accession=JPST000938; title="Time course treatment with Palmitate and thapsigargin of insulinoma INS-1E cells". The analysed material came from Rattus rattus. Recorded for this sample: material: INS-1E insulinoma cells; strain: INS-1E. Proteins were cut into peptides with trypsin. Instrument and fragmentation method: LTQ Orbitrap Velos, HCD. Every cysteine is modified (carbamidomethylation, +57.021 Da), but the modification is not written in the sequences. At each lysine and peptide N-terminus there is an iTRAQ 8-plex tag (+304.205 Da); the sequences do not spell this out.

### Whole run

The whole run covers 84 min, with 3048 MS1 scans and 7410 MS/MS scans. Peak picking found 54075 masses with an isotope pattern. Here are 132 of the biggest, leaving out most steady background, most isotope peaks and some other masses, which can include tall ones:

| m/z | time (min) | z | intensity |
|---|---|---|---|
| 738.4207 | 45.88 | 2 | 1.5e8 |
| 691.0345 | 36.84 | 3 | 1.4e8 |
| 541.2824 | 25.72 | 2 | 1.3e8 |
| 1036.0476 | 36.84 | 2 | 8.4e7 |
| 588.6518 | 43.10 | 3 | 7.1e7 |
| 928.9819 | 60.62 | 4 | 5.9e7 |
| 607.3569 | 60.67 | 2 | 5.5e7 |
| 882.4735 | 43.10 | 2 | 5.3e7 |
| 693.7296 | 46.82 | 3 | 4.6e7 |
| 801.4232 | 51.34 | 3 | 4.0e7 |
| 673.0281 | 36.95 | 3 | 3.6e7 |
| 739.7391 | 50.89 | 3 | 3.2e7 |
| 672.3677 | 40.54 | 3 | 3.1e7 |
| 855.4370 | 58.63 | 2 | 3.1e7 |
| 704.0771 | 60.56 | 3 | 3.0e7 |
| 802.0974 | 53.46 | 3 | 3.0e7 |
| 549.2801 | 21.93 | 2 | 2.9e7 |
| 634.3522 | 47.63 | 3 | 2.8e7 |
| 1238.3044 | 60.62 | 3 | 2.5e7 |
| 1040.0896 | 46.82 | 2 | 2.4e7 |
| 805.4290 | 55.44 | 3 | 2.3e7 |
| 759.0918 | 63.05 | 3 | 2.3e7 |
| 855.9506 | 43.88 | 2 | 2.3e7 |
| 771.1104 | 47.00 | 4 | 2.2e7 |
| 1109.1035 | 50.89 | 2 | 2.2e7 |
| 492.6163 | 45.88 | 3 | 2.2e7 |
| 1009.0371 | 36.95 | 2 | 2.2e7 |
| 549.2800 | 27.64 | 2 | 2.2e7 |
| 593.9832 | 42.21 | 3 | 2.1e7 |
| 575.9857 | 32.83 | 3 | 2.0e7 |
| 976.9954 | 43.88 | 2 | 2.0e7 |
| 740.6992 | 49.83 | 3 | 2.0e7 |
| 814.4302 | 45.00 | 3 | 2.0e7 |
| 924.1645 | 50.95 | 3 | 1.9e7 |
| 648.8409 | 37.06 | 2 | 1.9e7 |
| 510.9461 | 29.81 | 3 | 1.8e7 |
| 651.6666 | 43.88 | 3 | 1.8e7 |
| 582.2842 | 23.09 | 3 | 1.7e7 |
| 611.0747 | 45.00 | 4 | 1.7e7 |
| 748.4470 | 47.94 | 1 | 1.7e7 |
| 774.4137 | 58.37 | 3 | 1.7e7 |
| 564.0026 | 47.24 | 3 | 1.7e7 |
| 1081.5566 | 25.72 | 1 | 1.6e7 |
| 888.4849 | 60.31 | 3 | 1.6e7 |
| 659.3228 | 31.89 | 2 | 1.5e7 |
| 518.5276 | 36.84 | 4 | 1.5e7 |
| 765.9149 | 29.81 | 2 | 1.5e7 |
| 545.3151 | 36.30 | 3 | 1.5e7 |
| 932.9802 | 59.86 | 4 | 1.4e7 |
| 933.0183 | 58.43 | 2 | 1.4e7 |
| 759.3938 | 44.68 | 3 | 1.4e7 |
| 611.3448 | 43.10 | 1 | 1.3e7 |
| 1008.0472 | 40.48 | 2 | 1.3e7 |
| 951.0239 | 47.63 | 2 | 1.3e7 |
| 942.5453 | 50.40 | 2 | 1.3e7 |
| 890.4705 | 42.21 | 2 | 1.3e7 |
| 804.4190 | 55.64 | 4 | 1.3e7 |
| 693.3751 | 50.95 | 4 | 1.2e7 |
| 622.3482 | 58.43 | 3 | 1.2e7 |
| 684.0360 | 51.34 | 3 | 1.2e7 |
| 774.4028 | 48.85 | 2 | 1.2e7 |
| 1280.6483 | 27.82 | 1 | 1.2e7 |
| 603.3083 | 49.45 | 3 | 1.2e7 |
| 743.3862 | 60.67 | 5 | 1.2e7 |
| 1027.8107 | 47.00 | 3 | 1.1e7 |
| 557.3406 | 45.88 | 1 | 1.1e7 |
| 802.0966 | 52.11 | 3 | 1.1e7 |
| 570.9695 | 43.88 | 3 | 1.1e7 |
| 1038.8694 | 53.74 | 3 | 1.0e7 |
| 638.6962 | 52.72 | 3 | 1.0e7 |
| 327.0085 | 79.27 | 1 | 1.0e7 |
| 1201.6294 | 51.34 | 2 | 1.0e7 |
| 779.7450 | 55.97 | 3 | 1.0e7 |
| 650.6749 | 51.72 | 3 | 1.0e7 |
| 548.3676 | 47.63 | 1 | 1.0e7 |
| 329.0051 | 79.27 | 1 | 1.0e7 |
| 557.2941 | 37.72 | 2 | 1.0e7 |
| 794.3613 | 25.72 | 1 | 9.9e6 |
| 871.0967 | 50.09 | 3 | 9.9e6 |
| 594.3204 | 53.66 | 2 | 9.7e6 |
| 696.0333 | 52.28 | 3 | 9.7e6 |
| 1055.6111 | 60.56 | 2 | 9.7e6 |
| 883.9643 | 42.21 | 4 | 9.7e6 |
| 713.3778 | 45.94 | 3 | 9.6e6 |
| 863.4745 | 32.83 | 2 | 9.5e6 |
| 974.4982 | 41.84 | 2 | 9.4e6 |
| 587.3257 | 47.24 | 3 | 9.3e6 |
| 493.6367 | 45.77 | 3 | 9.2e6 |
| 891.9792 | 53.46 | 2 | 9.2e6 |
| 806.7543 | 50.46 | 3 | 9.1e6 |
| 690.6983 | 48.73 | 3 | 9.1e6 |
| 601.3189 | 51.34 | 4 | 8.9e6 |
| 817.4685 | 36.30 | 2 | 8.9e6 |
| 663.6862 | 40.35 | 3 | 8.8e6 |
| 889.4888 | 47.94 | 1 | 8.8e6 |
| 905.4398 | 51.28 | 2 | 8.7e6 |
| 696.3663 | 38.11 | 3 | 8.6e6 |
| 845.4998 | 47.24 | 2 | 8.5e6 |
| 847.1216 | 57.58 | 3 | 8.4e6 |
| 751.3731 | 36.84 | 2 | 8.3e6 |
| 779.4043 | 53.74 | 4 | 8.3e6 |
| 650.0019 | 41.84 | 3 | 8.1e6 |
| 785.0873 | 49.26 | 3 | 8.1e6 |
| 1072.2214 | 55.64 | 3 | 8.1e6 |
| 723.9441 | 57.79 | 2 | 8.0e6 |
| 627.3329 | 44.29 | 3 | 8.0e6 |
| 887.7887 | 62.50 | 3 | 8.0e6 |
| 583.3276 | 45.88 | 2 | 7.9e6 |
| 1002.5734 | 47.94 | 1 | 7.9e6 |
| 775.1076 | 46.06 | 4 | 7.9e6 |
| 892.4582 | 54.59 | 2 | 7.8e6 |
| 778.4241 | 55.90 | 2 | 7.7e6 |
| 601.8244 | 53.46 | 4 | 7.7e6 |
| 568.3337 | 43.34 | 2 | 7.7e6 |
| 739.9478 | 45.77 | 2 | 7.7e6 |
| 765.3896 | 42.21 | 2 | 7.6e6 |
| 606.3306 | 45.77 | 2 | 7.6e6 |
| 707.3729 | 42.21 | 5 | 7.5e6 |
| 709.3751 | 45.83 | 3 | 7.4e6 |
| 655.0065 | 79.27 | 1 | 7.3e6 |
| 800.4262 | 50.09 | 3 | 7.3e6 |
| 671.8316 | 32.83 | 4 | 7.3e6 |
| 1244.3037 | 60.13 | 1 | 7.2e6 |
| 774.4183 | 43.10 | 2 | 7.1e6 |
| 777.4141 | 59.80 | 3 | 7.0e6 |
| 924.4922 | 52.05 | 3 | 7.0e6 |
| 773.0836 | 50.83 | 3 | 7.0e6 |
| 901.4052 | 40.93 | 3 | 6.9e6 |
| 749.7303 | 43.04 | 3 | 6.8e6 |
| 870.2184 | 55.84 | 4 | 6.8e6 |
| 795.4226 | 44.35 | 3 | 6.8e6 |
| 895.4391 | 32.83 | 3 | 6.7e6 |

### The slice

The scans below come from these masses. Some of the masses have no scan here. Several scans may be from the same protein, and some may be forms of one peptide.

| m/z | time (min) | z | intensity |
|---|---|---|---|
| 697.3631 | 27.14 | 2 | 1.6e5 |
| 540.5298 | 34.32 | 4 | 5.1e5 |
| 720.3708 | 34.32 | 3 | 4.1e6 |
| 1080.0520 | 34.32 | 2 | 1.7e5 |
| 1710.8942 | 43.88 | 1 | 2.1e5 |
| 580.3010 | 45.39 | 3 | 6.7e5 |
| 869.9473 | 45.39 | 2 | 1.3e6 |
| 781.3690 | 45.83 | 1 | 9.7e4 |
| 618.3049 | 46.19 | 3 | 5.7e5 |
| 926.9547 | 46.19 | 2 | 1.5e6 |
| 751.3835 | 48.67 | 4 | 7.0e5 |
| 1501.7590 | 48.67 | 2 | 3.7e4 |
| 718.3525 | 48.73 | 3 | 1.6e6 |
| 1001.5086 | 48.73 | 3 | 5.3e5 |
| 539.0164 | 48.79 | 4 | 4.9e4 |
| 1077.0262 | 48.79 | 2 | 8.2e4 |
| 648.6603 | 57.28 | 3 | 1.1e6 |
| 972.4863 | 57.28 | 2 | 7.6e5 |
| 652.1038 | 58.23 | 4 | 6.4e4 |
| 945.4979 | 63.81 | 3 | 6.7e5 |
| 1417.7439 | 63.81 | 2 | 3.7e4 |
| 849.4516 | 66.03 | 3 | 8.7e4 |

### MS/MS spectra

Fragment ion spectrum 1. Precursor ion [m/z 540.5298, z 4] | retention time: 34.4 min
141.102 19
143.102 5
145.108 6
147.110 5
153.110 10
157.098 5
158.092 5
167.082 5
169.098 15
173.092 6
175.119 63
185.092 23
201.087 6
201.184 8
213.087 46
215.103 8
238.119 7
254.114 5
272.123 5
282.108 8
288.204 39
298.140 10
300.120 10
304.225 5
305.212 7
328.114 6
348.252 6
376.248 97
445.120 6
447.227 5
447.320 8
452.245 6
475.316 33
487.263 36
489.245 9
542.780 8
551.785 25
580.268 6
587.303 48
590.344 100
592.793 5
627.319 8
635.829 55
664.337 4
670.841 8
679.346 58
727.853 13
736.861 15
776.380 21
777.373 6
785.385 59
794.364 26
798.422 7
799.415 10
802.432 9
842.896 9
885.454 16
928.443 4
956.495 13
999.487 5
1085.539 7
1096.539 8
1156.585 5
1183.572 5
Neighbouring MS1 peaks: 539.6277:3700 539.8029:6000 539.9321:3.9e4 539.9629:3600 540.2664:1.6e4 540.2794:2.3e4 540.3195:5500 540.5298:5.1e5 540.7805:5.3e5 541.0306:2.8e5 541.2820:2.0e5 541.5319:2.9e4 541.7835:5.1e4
Likeliest peptide: AVDPDSPAEASGLRAQDR
Probability correct: 99%
Protein: Na(+)/H(+) exchange regulatory cofactor NHE-RF1 (Nherf1, Q9JJ19, Rattus norvegicus)
Marked peaks: 590.344 -> b3, 376.248 -> b1, 175.119 -> y1, 785.385 -> y15(2+), 679.346 -> y13(2+), 635.829 -> y12(2+), 587.303 -> y11(2+), 213.087 -> int. DP, 487.263 -> y9(2+), 475.316 -> b2, 551.785 -> y10(2+), 185.092 -> int. SP, 776.380 -> y15-18(2+), 141.102 -> int. PA-28, 885.454 -> y8-17, 169.098 -> int. PA, 736.861 -> y14(2+), 727.853 -> y14-18(2+), 956.495 -> y9-17, 298.140 -> int. PAE, 300.120 -> int. PDS, 802.432 -> b5, 489.245 -> y4, 842.896 -> y16(2+), 542.780 -> y10-18(2+), 215.103 -> int. VD, 670.841 -> y13-17(2+), 282.108 -> int. PDS-18, 447.320 -> a2, 1085.539 -> y10-17, 798.422 -> y7-17, 305.212 -> cleaved tag, 328.114 -> int. DPD, 201.087 -> int. AE, 173.092 -> int. AE-28, 348.252 -> a1, 167.082 -> int. SP-18, 254.114 -> int. AEA-18, 157.098 -> int. SP-28, 1156.585 -> y11-17, 272.123 -> int. AEA, 158.092 -> y1-17

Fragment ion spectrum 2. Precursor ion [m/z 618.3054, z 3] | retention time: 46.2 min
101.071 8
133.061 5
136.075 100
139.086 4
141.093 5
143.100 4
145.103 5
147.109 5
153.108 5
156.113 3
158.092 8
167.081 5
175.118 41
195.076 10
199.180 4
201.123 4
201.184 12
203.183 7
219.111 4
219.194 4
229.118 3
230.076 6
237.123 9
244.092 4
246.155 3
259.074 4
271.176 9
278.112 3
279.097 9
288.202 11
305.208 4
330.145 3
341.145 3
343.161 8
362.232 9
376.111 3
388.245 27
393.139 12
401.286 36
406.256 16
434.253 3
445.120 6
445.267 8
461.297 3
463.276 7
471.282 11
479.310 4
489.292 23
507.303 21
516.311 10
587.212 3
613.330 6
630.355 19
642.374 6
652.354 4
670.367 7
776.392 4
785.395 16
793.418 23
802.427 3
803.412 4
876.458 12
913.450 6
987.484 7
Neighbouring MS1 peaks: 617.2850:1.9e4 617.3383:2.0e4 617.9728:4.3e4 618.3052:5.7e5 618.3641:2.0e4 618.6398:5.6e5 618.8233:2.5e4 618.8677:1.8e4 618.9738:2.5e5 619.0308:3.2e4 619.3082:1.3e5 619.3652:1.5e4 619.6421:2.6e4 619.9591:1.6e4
Likeliest peptide: TTYDQM[Oxidation]YNDLLR
Probability correct: 99%
Protein: RNA polymerase II subunit A C-terminal domain phosphatase SSU72 (Ssu72, Q4KLK9, Rattus norvegicus)
Marked peaks: 136.075 -> immonium Y, 175.118 -> y1, 401.286 -> y3, 793.418 -> y6, 489.292 -> b2-18, 507.303 -> b2, 630.355 -> y5, 406.256 -> b1, 785.395 -> b4, 393.139 -> int. YND, 876.458 -> y7-64, 288.202 -> y2, 516.311 -> y4, 279.097 -> int. YD, 271.176 -> y2-17, 101.071 -> immonium Q, 158.092 -> y1-17, 343.161 -> int. NDL, 670.367 -> b3, 230.076 -> int. ND, 642.374 -> a3, 913.450 -> b5, 613.330 -> y5-17, 201.123 -> int. DL-28, 776.392 -> y6-17, 244.092 -> int. DQ, 479.310 -> a2, 652.354 -> b3-18, 305.208 -> cleaved tag, 278.112 -> int. YN, 229.118 -> int. DL

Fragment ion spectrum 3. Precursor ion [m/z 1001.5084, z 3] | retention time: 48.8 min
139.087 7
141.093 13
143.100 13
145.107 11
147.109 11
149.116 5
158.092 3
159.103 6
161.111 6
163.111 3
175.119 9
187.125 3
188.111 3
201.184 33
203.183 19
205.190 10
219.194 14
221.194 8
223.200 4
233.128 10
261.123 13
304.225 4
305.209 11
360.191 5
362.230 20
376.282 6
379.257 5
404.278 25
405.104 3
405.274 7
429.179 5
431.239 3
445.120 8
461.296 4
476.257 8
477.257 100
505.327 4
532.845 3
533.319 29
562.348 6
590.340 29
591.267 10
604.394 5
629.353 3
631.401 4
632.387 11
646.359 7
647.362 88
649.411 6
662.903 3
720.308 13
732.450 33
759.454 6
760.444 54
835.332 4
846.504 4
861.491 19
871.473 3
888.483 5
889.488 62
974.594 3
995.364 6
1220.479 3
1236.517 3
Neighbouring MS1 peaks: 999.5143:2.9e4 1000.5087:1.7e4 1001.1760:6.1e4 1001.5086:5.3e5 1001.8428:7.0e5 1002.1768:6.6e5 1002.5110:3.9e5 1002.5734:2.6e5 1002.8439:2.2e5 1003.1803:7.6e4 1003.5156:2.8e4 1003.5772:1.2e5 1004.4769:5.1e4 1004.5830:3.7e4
Likeliest peptide: VEVKPYVLDDQLCDECQGAR
Probability correct: 99%
Protein: Cytoplasmic polyadenylation element binding protein 4 (Cpeb4, A0A0G2K3Y6, Rattus norvegicus)
Marked peaks: 533.319 -> b2, 404.278 -> b1, 720.308 -> y6, 305.209 -> cleaved tag, 632.387 -> b3, 591.267 -> y5, 175.119 -> y1, 995.364 -> y8, 376.282 -> a1, 604.394 -> a3, 360.191 -> int. PYV, 835.332 -> y7, 505.327 -> a2, 532.845 -> b4(2+), 158.092 -> y1-17, 1236.517 -> y10, 662.903 -> b6(2+), 431.239 -> y4, 405.104 -> int. CDE

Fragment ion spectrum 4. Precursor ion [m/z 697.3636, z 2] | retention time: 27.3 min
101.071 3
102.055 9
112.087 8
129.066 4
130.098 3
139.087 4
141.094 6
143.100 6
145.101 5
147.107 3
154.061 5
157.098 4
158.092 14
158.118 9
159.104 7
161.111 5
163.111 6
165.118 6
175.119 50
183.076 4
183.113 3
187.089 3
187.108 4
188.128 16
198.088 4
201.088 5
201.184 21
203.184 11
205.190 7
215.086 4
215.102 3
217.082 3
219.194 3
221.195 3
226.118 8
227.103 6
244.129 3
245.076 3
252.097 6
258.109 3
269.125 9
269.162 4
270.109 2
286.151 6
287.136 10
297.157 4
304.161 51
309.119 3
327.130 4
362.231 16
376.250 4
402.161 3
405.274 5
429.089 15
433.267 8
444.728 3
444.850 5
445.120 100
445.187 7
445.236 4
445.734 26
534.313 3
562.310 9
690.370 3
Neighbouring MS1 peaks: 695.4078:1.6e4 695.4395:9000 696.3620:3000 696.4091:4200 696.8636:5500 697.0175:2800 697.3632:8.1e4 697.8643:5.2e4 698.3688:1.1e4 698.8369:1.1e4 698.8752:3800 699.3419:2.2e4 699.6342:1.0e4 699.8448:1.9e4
Likeliest peptide: GAEAGSVVDER
Probability correct: 99%
Protein: Ribitol-5-phosphate transferase (Fkrp, Q4KLJ4, Rattus norvegicus)
Marked peaks: 304.161 -> y2, 175.119 -> y1, 362.231 -> b1, 158.092 -> y1-17, 287.136 -> y2-17, 562.310 -> b3, 102.055 -> immonium E, 226.118 -> int. GSV-18, 112.087 -> immonium R-17, 433.267 -> b2, 286.151 -> y2-18, 405.274 -> a2, 258.109 -> int. EAG, 690.370 -> b5, 402.161 -> y3-17, 244.129 -> int. GSV, 534.313 -> a3

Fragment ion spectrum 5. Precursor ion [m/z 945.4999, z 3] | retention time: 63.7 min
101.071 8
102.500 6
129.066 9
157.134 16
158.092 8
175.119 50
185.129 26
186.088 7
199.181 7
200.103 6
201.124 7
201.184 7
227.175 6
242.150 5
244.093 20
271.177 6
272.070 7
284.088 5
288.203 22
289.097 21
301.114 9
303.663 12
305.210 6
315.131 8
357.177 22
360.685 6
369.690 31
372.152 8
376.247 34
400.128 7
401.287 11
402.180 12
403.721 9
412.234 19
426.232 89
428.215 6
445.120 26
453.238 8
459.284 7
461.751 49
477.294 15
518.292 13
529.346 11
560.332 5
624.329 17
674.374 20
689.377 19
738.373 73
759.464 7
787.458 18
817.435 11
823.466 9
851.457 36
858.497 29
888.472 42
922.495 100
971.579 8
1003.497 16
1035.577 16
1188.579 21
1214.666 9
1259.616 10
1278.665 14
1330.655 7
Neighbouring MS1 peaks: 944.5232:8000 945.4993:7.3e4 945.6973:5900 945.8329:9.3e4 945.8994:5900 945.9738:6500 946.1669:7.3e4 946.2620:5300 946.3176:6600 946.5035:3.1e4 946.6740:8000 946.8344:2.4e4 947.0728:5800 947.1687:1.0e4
Likeliest peptide: ATM[Oxidation]NLALAGDILAAGQDAQCQLLR
Probability correct: 99%
Protein: Guanine nucleotide-exchange factor SEC12 (Preb, Q9WTV0, Rattus norvegicus)
Marked peaks: 922.495 -> b6, 738.373 -> b4, 175.119 -> y1, 888.472 -> y7, 851.457 -> b5, 376.247 -> b1, 858.497 -> b6-64, 185.129 -> int. LA, 357.177 -> int. LAGD, 288.203 -> y2, 289.097 -> int. QC, 1188.579 -> y10, 244.093 -> int. QD, 674.374 -> b4-64, 689.377 -> y5, 787.458 -> b5-64, 624.329 -> b3, 157.134 -> int. LA-28, 1003.497 -> y8, 1035.577 -> b7, 477.294 -> b2, 1278.665 -> b10, 402.180 -> int. CQL, 817.435 -> y6, 529.346 -> y4, 401.287 -> y3, 1259.616 -> y11, 1214.666 -> b10-64, 301.114 -> int. GQD, 129.066 -> int. AG, 823.466 -> a5, 315.131 -> int. QDA, 971.579 -> b7-64, 158.092 -> y1-17, 101.071 -> immonium Q, 372.152 -> int. AGQD, 1330.655 -> y12, 459.284 -> b2-18, 199.181 -> int. IL-28, 186.088 -> int. GQ, 227.175 -> int. IL, 305.210 -> cleaved tag, 271.177 -> y2-17, 200.103 -> int. AQ, 242.150 -> int. QL, 560.332 -> b3-64

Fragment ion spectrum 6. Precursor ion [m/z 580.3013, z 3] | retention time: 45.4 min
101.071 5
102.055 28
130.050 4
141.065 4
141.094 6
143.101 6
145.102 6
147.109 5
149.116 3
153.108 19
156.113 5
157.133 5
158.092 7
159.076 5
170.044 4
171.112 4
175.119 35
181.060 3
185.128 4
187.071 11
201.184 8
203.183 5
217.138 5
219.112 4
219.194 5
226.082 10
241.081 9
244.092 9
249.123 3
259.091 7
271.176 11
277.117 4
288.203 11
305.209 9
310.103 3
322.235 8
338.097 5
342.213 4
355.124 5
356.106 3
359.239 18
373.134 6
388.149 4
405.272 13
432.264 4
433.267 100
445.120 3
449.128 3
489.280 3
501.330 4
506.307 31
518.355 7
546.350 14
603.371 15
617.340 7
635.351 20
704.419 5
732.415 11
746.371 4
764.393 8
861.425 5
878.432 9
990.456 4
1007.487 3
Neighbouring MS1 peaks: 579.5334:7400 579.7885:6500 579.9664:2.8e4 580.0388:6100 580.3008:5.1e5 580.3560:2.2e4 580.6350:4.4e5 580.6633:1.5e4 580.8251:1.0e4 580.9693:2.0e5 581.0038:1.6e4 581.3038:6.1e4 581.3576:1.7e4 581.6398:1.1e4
Likeliest peptide: QLGEENEEFALR
Probability correct: 99%
Protein: Lipid droplet-regulating VLDL assembly factor AUP1 (Aup1, A1L134, Rattus norvegicus)
Marked peaks: 433.267 -> b1, 175.119 -> y1, 506.307 -> y4, 102.055 -> immonium E, 635.351 -> y5, 359.239 -> y3, 603.371 -> b3, 546.350 -> b2, 405.272 -> a1, 732.415 -> b4, 288.203 -> y2, 271.176 -> y2-17, 187.071 -> int. GE, 226.082 -> int. EN-18, 305.209 -> cleaved tag, 244.092 -> int. EN, 241.081 -> int. EE-18, 878.432 -> y7, 764.393 -> y6, 158.092 -> y1-17, 259.091 -> int. EE, 518.355 -> a2, 617.340 -> y5-18, 373.134 -> int. EEN, 157.133 -> int. AL-28, 355.124 -> int. EEN-18, 159.076 -> int. GE-28, 101.071 -> immonium Q, 704.419 -> a4, 171.112 -> int. LG, 342.213 -> y3-17, 185.128 -> int. AL, 219.112 -> int. FA, 746.371 -> y6-18, 990.456 -> y8-17, 277.117 -> int. EF, 489.280 -> y4-17, 1007.487 -> y8, 249.123 -> int. EF-28

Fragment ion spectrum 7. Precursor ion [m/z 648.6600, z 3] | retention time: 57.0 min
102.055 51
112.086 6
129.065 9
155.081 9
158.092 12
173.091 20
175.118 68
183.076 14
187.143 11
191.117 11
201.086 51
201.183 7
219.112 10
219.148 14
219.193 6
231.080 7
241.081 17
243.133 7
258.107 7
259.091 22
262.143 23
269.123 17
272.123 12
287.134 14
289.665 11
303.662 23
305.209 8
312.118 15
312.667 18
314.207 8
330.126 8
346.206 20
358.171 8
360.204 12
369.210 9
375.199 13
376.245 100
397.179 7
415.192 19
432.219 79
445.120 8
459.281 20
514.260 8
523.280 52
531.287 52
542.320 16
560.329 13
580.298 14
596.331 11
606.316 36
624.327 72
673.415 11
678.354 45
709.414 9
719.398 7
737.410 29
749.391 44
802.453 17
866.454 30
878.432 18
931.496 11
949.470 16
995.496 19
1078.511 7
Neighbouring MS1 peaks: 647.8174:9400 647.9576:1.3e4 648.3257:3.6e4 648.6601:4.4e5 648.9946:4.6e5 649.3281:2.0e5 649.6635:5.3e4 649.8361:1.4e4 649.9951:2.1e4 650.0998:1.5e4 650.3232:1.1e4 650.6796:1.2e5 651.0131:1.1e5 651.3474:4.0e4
Likeliest peptide: AM[Oxidation]TLEEAEAFVGAER
Probability correct: 99%
Protein: Plexin-B2 (Plxnb2, A6K7K6, Rattus norvegicus)
Marked peaks: 376.245 -> b1, 432.219 -> y4, 624.327 -> b3, 175.118 -> y1, 523.280 -> b2, 531.287 -> y5, 102.055 -> immonium E, 201.086 -> int. EA, 678.354 -> y6, 749.391 -> y7, 606.316 -> b3-18, 866.454 -> b5, 737.410 -> b4, 259.091 -> int. EE, 459.281 -> b2-64, 173.091 -> int. EA-28, 415.192 -> y4-17, 995.496 -> b6, 878.432 -> y8, 241.081 -> int. EE-18, 802.453 -> b5-64, 949.470 -> y9, 312.118 -> int. EEA-18, 183.076 -> int. EA-18, 287.134 -> y2-17, 375.199 -> y3, 560.329 -> b3-64, 158.092 -> y1-17, 272.123 -> int. AEA, 596.331 -> a3, 191.117 -> int. AF-28, 673.415 -> b4-64, 931.496 -> b6-64, 219.112 -> int. AF, 129.065 -> int. GA, 709.414 -> a4, 305.209 -> cleaved tag, 358.171 -> y3-17, 330.126 -> int. EEA, 514.260 -> y5-17, 258.107 -> int. GAE, 719.398 -> b4-18, 243.133 -> int. LE, 1078.511 -> y10, 112.086 -> immonium R-17

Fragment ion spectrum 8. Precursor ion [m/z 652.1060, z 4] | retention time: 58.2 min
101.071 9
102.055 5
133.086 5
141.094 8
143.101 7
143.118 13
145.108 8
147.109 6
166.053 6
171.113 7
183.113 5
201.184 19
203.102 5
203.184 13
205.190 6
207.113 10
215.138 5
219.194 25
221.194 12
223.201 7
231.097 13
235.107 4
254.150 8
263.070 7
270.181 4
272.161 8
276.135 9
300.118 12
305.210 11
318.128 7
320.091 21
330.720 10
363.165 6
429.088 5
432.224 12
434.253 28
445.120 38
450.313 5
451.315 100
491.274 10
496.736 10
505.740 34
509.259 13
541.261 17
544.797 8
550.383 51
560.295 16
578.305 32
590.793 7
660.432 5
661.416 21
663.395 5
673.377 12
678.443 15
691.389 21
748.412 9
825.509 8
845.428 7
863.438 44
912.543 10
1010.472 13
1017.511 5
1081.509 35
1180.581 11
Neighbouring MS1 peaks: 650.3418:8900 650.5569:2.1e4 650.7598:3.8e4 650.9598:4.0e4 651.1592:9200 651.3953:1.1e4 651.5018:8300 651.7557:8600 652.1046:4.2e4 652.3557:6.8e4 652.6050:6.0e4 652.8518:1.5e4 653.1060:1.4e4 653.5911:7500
Likeliest peptide: EGSIGDM[Oxidation]AVLGITESFQVK
Probability correct: 99%
Protein: T-complex protein 1 subunit beta (Cct2, Q5XIM9, Rattus norvegicus)
Marked peaks: 451.315 -> y1, 550.383 -> y2, 863.438 -> b6, 1081.509 -> b8, 578.305 -> b3, 434.253 -> b1, 661.416 -> y3-17, 691.389 -> b4, 320.091 -> int. GDM[Oxidation], 560.295 -> b3-18, 678.443 -> y3, 231.097 -> int. TE, 1010.472 -> b7, 143.118 -> int. IG-28, 673.377 -> b4-18, 300.118 -> int. TES-18, 305.210 -> cleaved tag, 1180.581 -> b9, 912.543 -> y5, 491.274 -> b2, 207.113 -> int. SF-28, 748.412 -> b5, 101.071 -> immonium Q, 276.135 -> int. FQ, 825.509 -> y4, 254.150 -> int. GIT-18, 272.161 -> int. GIT, 171.113 -> int. IG, 845.428 -> b6-18, 318.128 -> int. TES, 263.070 -> int. DM[Oxidation], 363.165 -> int. SFQ, 215.138 -> int. IT, 1017.511 -> b8-64, 660.432 -> y3-18, 203.102 -> int. TE-28, 663.395 -> a4, 102.055 -> immonium E, 270.181 -> int. VLG, 235.107 -> int. SF

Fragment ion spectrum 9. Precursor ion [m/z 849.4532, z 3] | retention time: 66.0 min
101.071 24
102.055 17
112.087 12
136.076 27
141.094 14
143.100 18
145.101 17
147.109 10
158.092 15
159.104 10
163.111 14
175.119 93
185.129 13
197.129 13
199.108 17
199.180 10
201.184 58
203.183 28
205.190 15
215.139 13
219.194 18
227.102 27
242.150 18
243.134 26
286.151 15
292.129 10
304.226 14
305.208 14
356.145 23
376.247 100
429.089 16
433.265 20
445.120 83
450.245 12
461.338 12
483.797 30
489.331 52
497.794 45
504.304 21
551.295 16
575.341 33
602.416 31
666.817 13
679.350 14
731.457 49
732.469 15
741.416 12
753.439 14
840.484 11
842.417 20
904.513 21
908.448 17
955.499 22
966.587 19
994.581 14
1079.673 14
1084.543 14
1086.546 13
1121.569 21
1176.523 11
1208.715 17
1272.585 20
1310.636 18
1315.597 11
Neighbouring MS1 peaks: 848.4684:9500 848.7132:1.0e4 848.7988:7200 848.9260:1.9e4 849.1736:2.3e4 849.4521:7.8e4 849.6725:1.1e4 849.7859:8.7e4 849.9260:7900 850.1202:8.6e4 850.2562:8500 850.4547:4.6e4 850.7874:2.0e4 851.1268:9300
Likeliest peptide: ALLELQLEPEELYQTFQR and a sodium ion in place of a proton (+21.982 Da), position not fixed by the fragments
Probability correct: 90%
Protein: Elongation factor 2 (Eef2, P05197, Rattus norvegicus)
Marked peaks: 376.247 -> b1, 175.119 -> y1, 489.331 -> b2, 602.416 -> b3, 136.076 -> immonium Y, 101.071 -> immonium Q, 356.145 -> int. EPE, 955.499 -> y7, 842.417 -> y6, 966.587 -> a6, 1310.636 -> y10, 102.055 -> immonium E, 551.295 -> y4, 158.092 -> y1-17, 286.151 -> y2-17, 994.581 -> b6, 753.439 -> b4, 1084.543 -> y8, 305.208 -> cleaved tag, 679.350 -> y5, 450.245 -> y3, 461.338 -> a2, 112.087 -> immonium R-17

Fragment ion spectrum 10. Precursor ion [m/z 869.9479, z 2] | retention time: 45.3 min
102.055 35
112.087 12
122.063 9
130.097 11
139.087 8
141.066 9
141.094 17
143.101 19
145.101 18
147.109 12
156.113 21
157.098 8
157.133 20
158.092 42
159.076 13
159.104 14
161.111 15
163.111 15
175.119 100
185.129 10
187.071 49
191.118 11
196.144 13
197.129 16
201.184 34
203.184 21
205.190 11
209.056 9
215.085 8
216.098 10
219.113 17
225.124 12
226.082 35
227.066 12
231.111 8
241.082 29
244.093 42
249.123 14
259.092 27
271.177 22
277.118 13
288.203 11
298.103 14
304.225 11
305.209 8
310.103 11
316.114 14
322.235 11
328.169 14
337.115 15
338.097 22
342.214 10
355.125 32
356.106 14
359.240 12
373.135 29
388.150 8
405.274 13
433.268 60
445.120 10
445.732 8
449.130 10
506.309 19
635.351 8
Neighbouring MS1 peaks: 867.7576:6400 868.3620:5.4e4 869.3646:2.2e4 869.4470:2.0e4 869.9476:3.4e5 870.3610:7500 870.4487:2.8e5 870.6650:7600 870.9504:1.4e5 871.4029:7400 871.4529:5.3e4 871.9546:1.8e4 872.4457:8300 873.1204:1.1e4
Same neutral mass as scan 6, in a different charge state and at about the same time. Shared peaks include scan 6's b1, y1, y2, y3, y4 and y5.
Likeliest peptide: QLGEENEEFALR
Probability correct: 99%
Protein: Lipid droplet-regulating VLDL assembly factor AUP1 (Aup1, A1L134, Rattus norvegicus)
Marked peaks: 175.119 -> y1, 433.268 -> b1, 158.092 -> y1-17, 102.055 -> immonium E, 355.125 -> int. EEN-18, 373.135 -> int. EEN, 271.177 -> y2-17, 506.309 -> y4, 298.103 -> int. GEE-18, 316.114 -> int. GEE, 405.274 -> a1, 359.240 -> y3, 112.087 -> immonium R-17, 288.203 -> y2, 342.214 -> y3-17, 635.351 -> y5, 305.209 -> cleaved tag

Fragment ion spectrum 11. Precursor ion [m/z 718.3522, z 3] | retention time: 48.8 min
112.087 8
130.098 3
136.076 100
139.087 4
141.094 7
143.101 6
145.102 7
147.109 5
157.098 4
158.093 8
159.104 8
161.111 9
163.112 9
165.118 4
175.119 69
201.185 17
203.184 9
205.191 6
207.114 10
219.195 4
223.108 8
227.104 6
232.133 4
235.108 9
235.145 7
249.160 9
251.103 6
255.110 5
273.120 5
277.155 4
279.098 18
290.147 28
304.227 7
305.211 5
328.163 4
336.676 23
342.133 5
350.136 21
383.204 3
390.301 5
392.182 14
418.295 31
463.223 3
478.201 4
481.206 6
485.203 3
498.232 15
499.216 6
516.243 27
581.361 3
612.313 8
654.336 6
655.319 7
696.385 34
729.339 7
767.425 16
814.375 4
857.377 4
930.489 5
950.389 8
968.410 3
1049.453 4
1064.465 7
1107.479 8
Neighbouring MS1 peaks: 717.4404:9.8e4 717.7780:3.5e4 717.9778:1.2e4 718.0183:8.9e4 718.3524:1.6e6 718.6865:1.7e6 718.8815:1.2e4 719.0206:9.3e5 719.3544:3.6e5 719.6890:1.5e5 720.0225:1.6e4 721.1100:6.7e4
Likeliest peptide: LYDAYVSYSDRPEDR
Probability correct: 99%
Protein: Single Ig IL-1-related receptor (Sigirr, Q4V892, Rattus norvegicus)
Marked peaks: 136.076 -> immonium Y, 175.119 -> y1, 696.385 -> b3, 418.295 -> b1, 290.147 -> y2, 516.243 -> y4, 336.676 -> y5(2+), 350.136 -> int. YDA, 279.098 -> int. YD, 767.425 -> b4, 498.232 -> y4-18, 207.114 -> int. AY-28, 235.108 -> int. AY, 112.087 -> immonium R-17, 223.108 -> int. SY-28, 158.093 -> y1-17, 1107.479 -> y9-17, 729.339 -> y12(2+), 655.319 -> y5-17, 251.103 -> int. SY, 499.216 -> y4-17, 654.336 -> y5-18, 227.104 -> int. PE, 390.301 -> a1, 342.133 -> int. PED, 930.489 -> b5, 305.211 -> cleaved tag, 273.120 -> y2-17, 857.377 -> y7-17, 328.163 -> y5-17(2+), 581.361 -> b2, 383.204 -> int. RPE

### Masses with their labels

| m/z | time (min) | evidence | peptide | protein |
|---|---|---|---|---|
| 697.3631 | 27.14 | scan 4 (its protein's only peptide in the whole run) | GAEAGSVVDER | Fkrp (rests on one peptide) |
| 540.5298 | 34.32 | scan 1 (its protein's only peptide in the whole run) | AVDPDSPAEASGLRAQDR | Nherf1 (rests on one peptide) |
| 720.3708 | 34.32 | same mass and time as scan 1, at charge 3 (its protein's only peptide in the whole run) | AVDPDSPAEASGLRAQDR | Nherf1 (rests on one peptide) |
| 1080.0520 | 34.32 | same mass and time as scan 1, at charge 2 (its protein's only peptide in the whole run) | AVDPDSPAEASGLRAQDR | Nherf1 (rests on one peptide) |
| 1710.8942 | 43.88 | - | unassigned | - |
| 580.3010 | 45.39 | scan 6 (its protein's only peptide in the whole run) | QLGEENEEFALR | Aup1 (rests on one peptide) |
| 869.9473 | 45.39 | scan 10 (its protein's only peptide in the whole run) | QLGEENEEFALR | Aup1 (rests on one peptide) |
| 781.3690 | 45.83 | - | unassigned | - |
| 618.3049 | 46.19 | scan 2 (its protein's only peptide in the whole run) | TTYDQM[Oxidation]YNDLLR | Ssu72 (rests on one peptide) |
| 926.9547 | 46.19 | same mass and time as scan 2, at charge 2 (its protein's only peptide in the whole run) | TTYDQM[Oxidation]YNDLLR | Ssu72 (rests on one peptide) |
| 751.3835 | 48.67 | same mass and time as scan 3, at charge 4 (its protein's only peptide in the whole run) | VEVKPYVLDDQLCDECQGAR | Cpeb4 (rests on one peptide) |
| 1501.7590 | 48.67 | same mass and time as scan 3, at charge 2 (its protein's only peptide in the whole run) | VEVKPYVLDDQLCDECQGAR | Cpeb4 (rests on one peptide) |
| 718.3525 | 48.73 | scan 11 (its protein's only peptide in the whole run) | LYDAYVSYSDRPEDR | Sigirr (rests on one peptide) |
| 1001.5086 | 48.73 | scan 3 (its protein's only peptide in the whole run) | VEVKPYVLDDQLCDECQGAR | Cpeb4 (rests on one peptide) |
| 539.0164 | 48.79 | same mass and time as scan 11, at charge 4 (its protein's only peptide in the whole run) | LYDAYVSYSDRPEDR | Sigirr (rests on one peptide) |
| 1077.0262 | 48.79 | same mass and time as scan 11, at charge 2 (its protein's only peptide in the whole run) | LYDAYVSYSDRPEDR | Sigirr (rests on one peptide) |
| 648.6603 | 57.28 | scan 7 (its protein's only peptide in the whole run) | AM[Oxidation]TLEEAEAFVGAER | Plxnb2 (rests on one peptide) |
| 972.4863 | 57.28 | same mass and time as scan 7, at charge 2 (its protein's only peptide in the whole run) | AM[Oxidation]TLEEAEAFVGAER | Plxnb2 (rests on one peptide) |
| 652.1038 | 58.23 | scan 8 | EGSIGDM[Oxidation]AVLGITESFQVK | Cct2 |
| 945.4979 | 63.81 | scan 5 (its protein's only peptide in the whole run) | ATM[Oxidation]NLALAGDILAAGQDAQCQLLR | Preb (rests on one peptide) |
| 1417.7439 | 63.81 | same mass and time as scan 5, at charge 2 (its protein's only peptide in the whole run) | ATM[Oxidation]NLALAGDILAAGQDAQCQLLR | Preb (rests on one peptide) |
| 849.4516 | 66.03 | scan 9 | ALLELQLEPEELYQTFQR, carrying a sodium ion in place of a proton (+21.982 Da) at an undetermined site | Eef2 |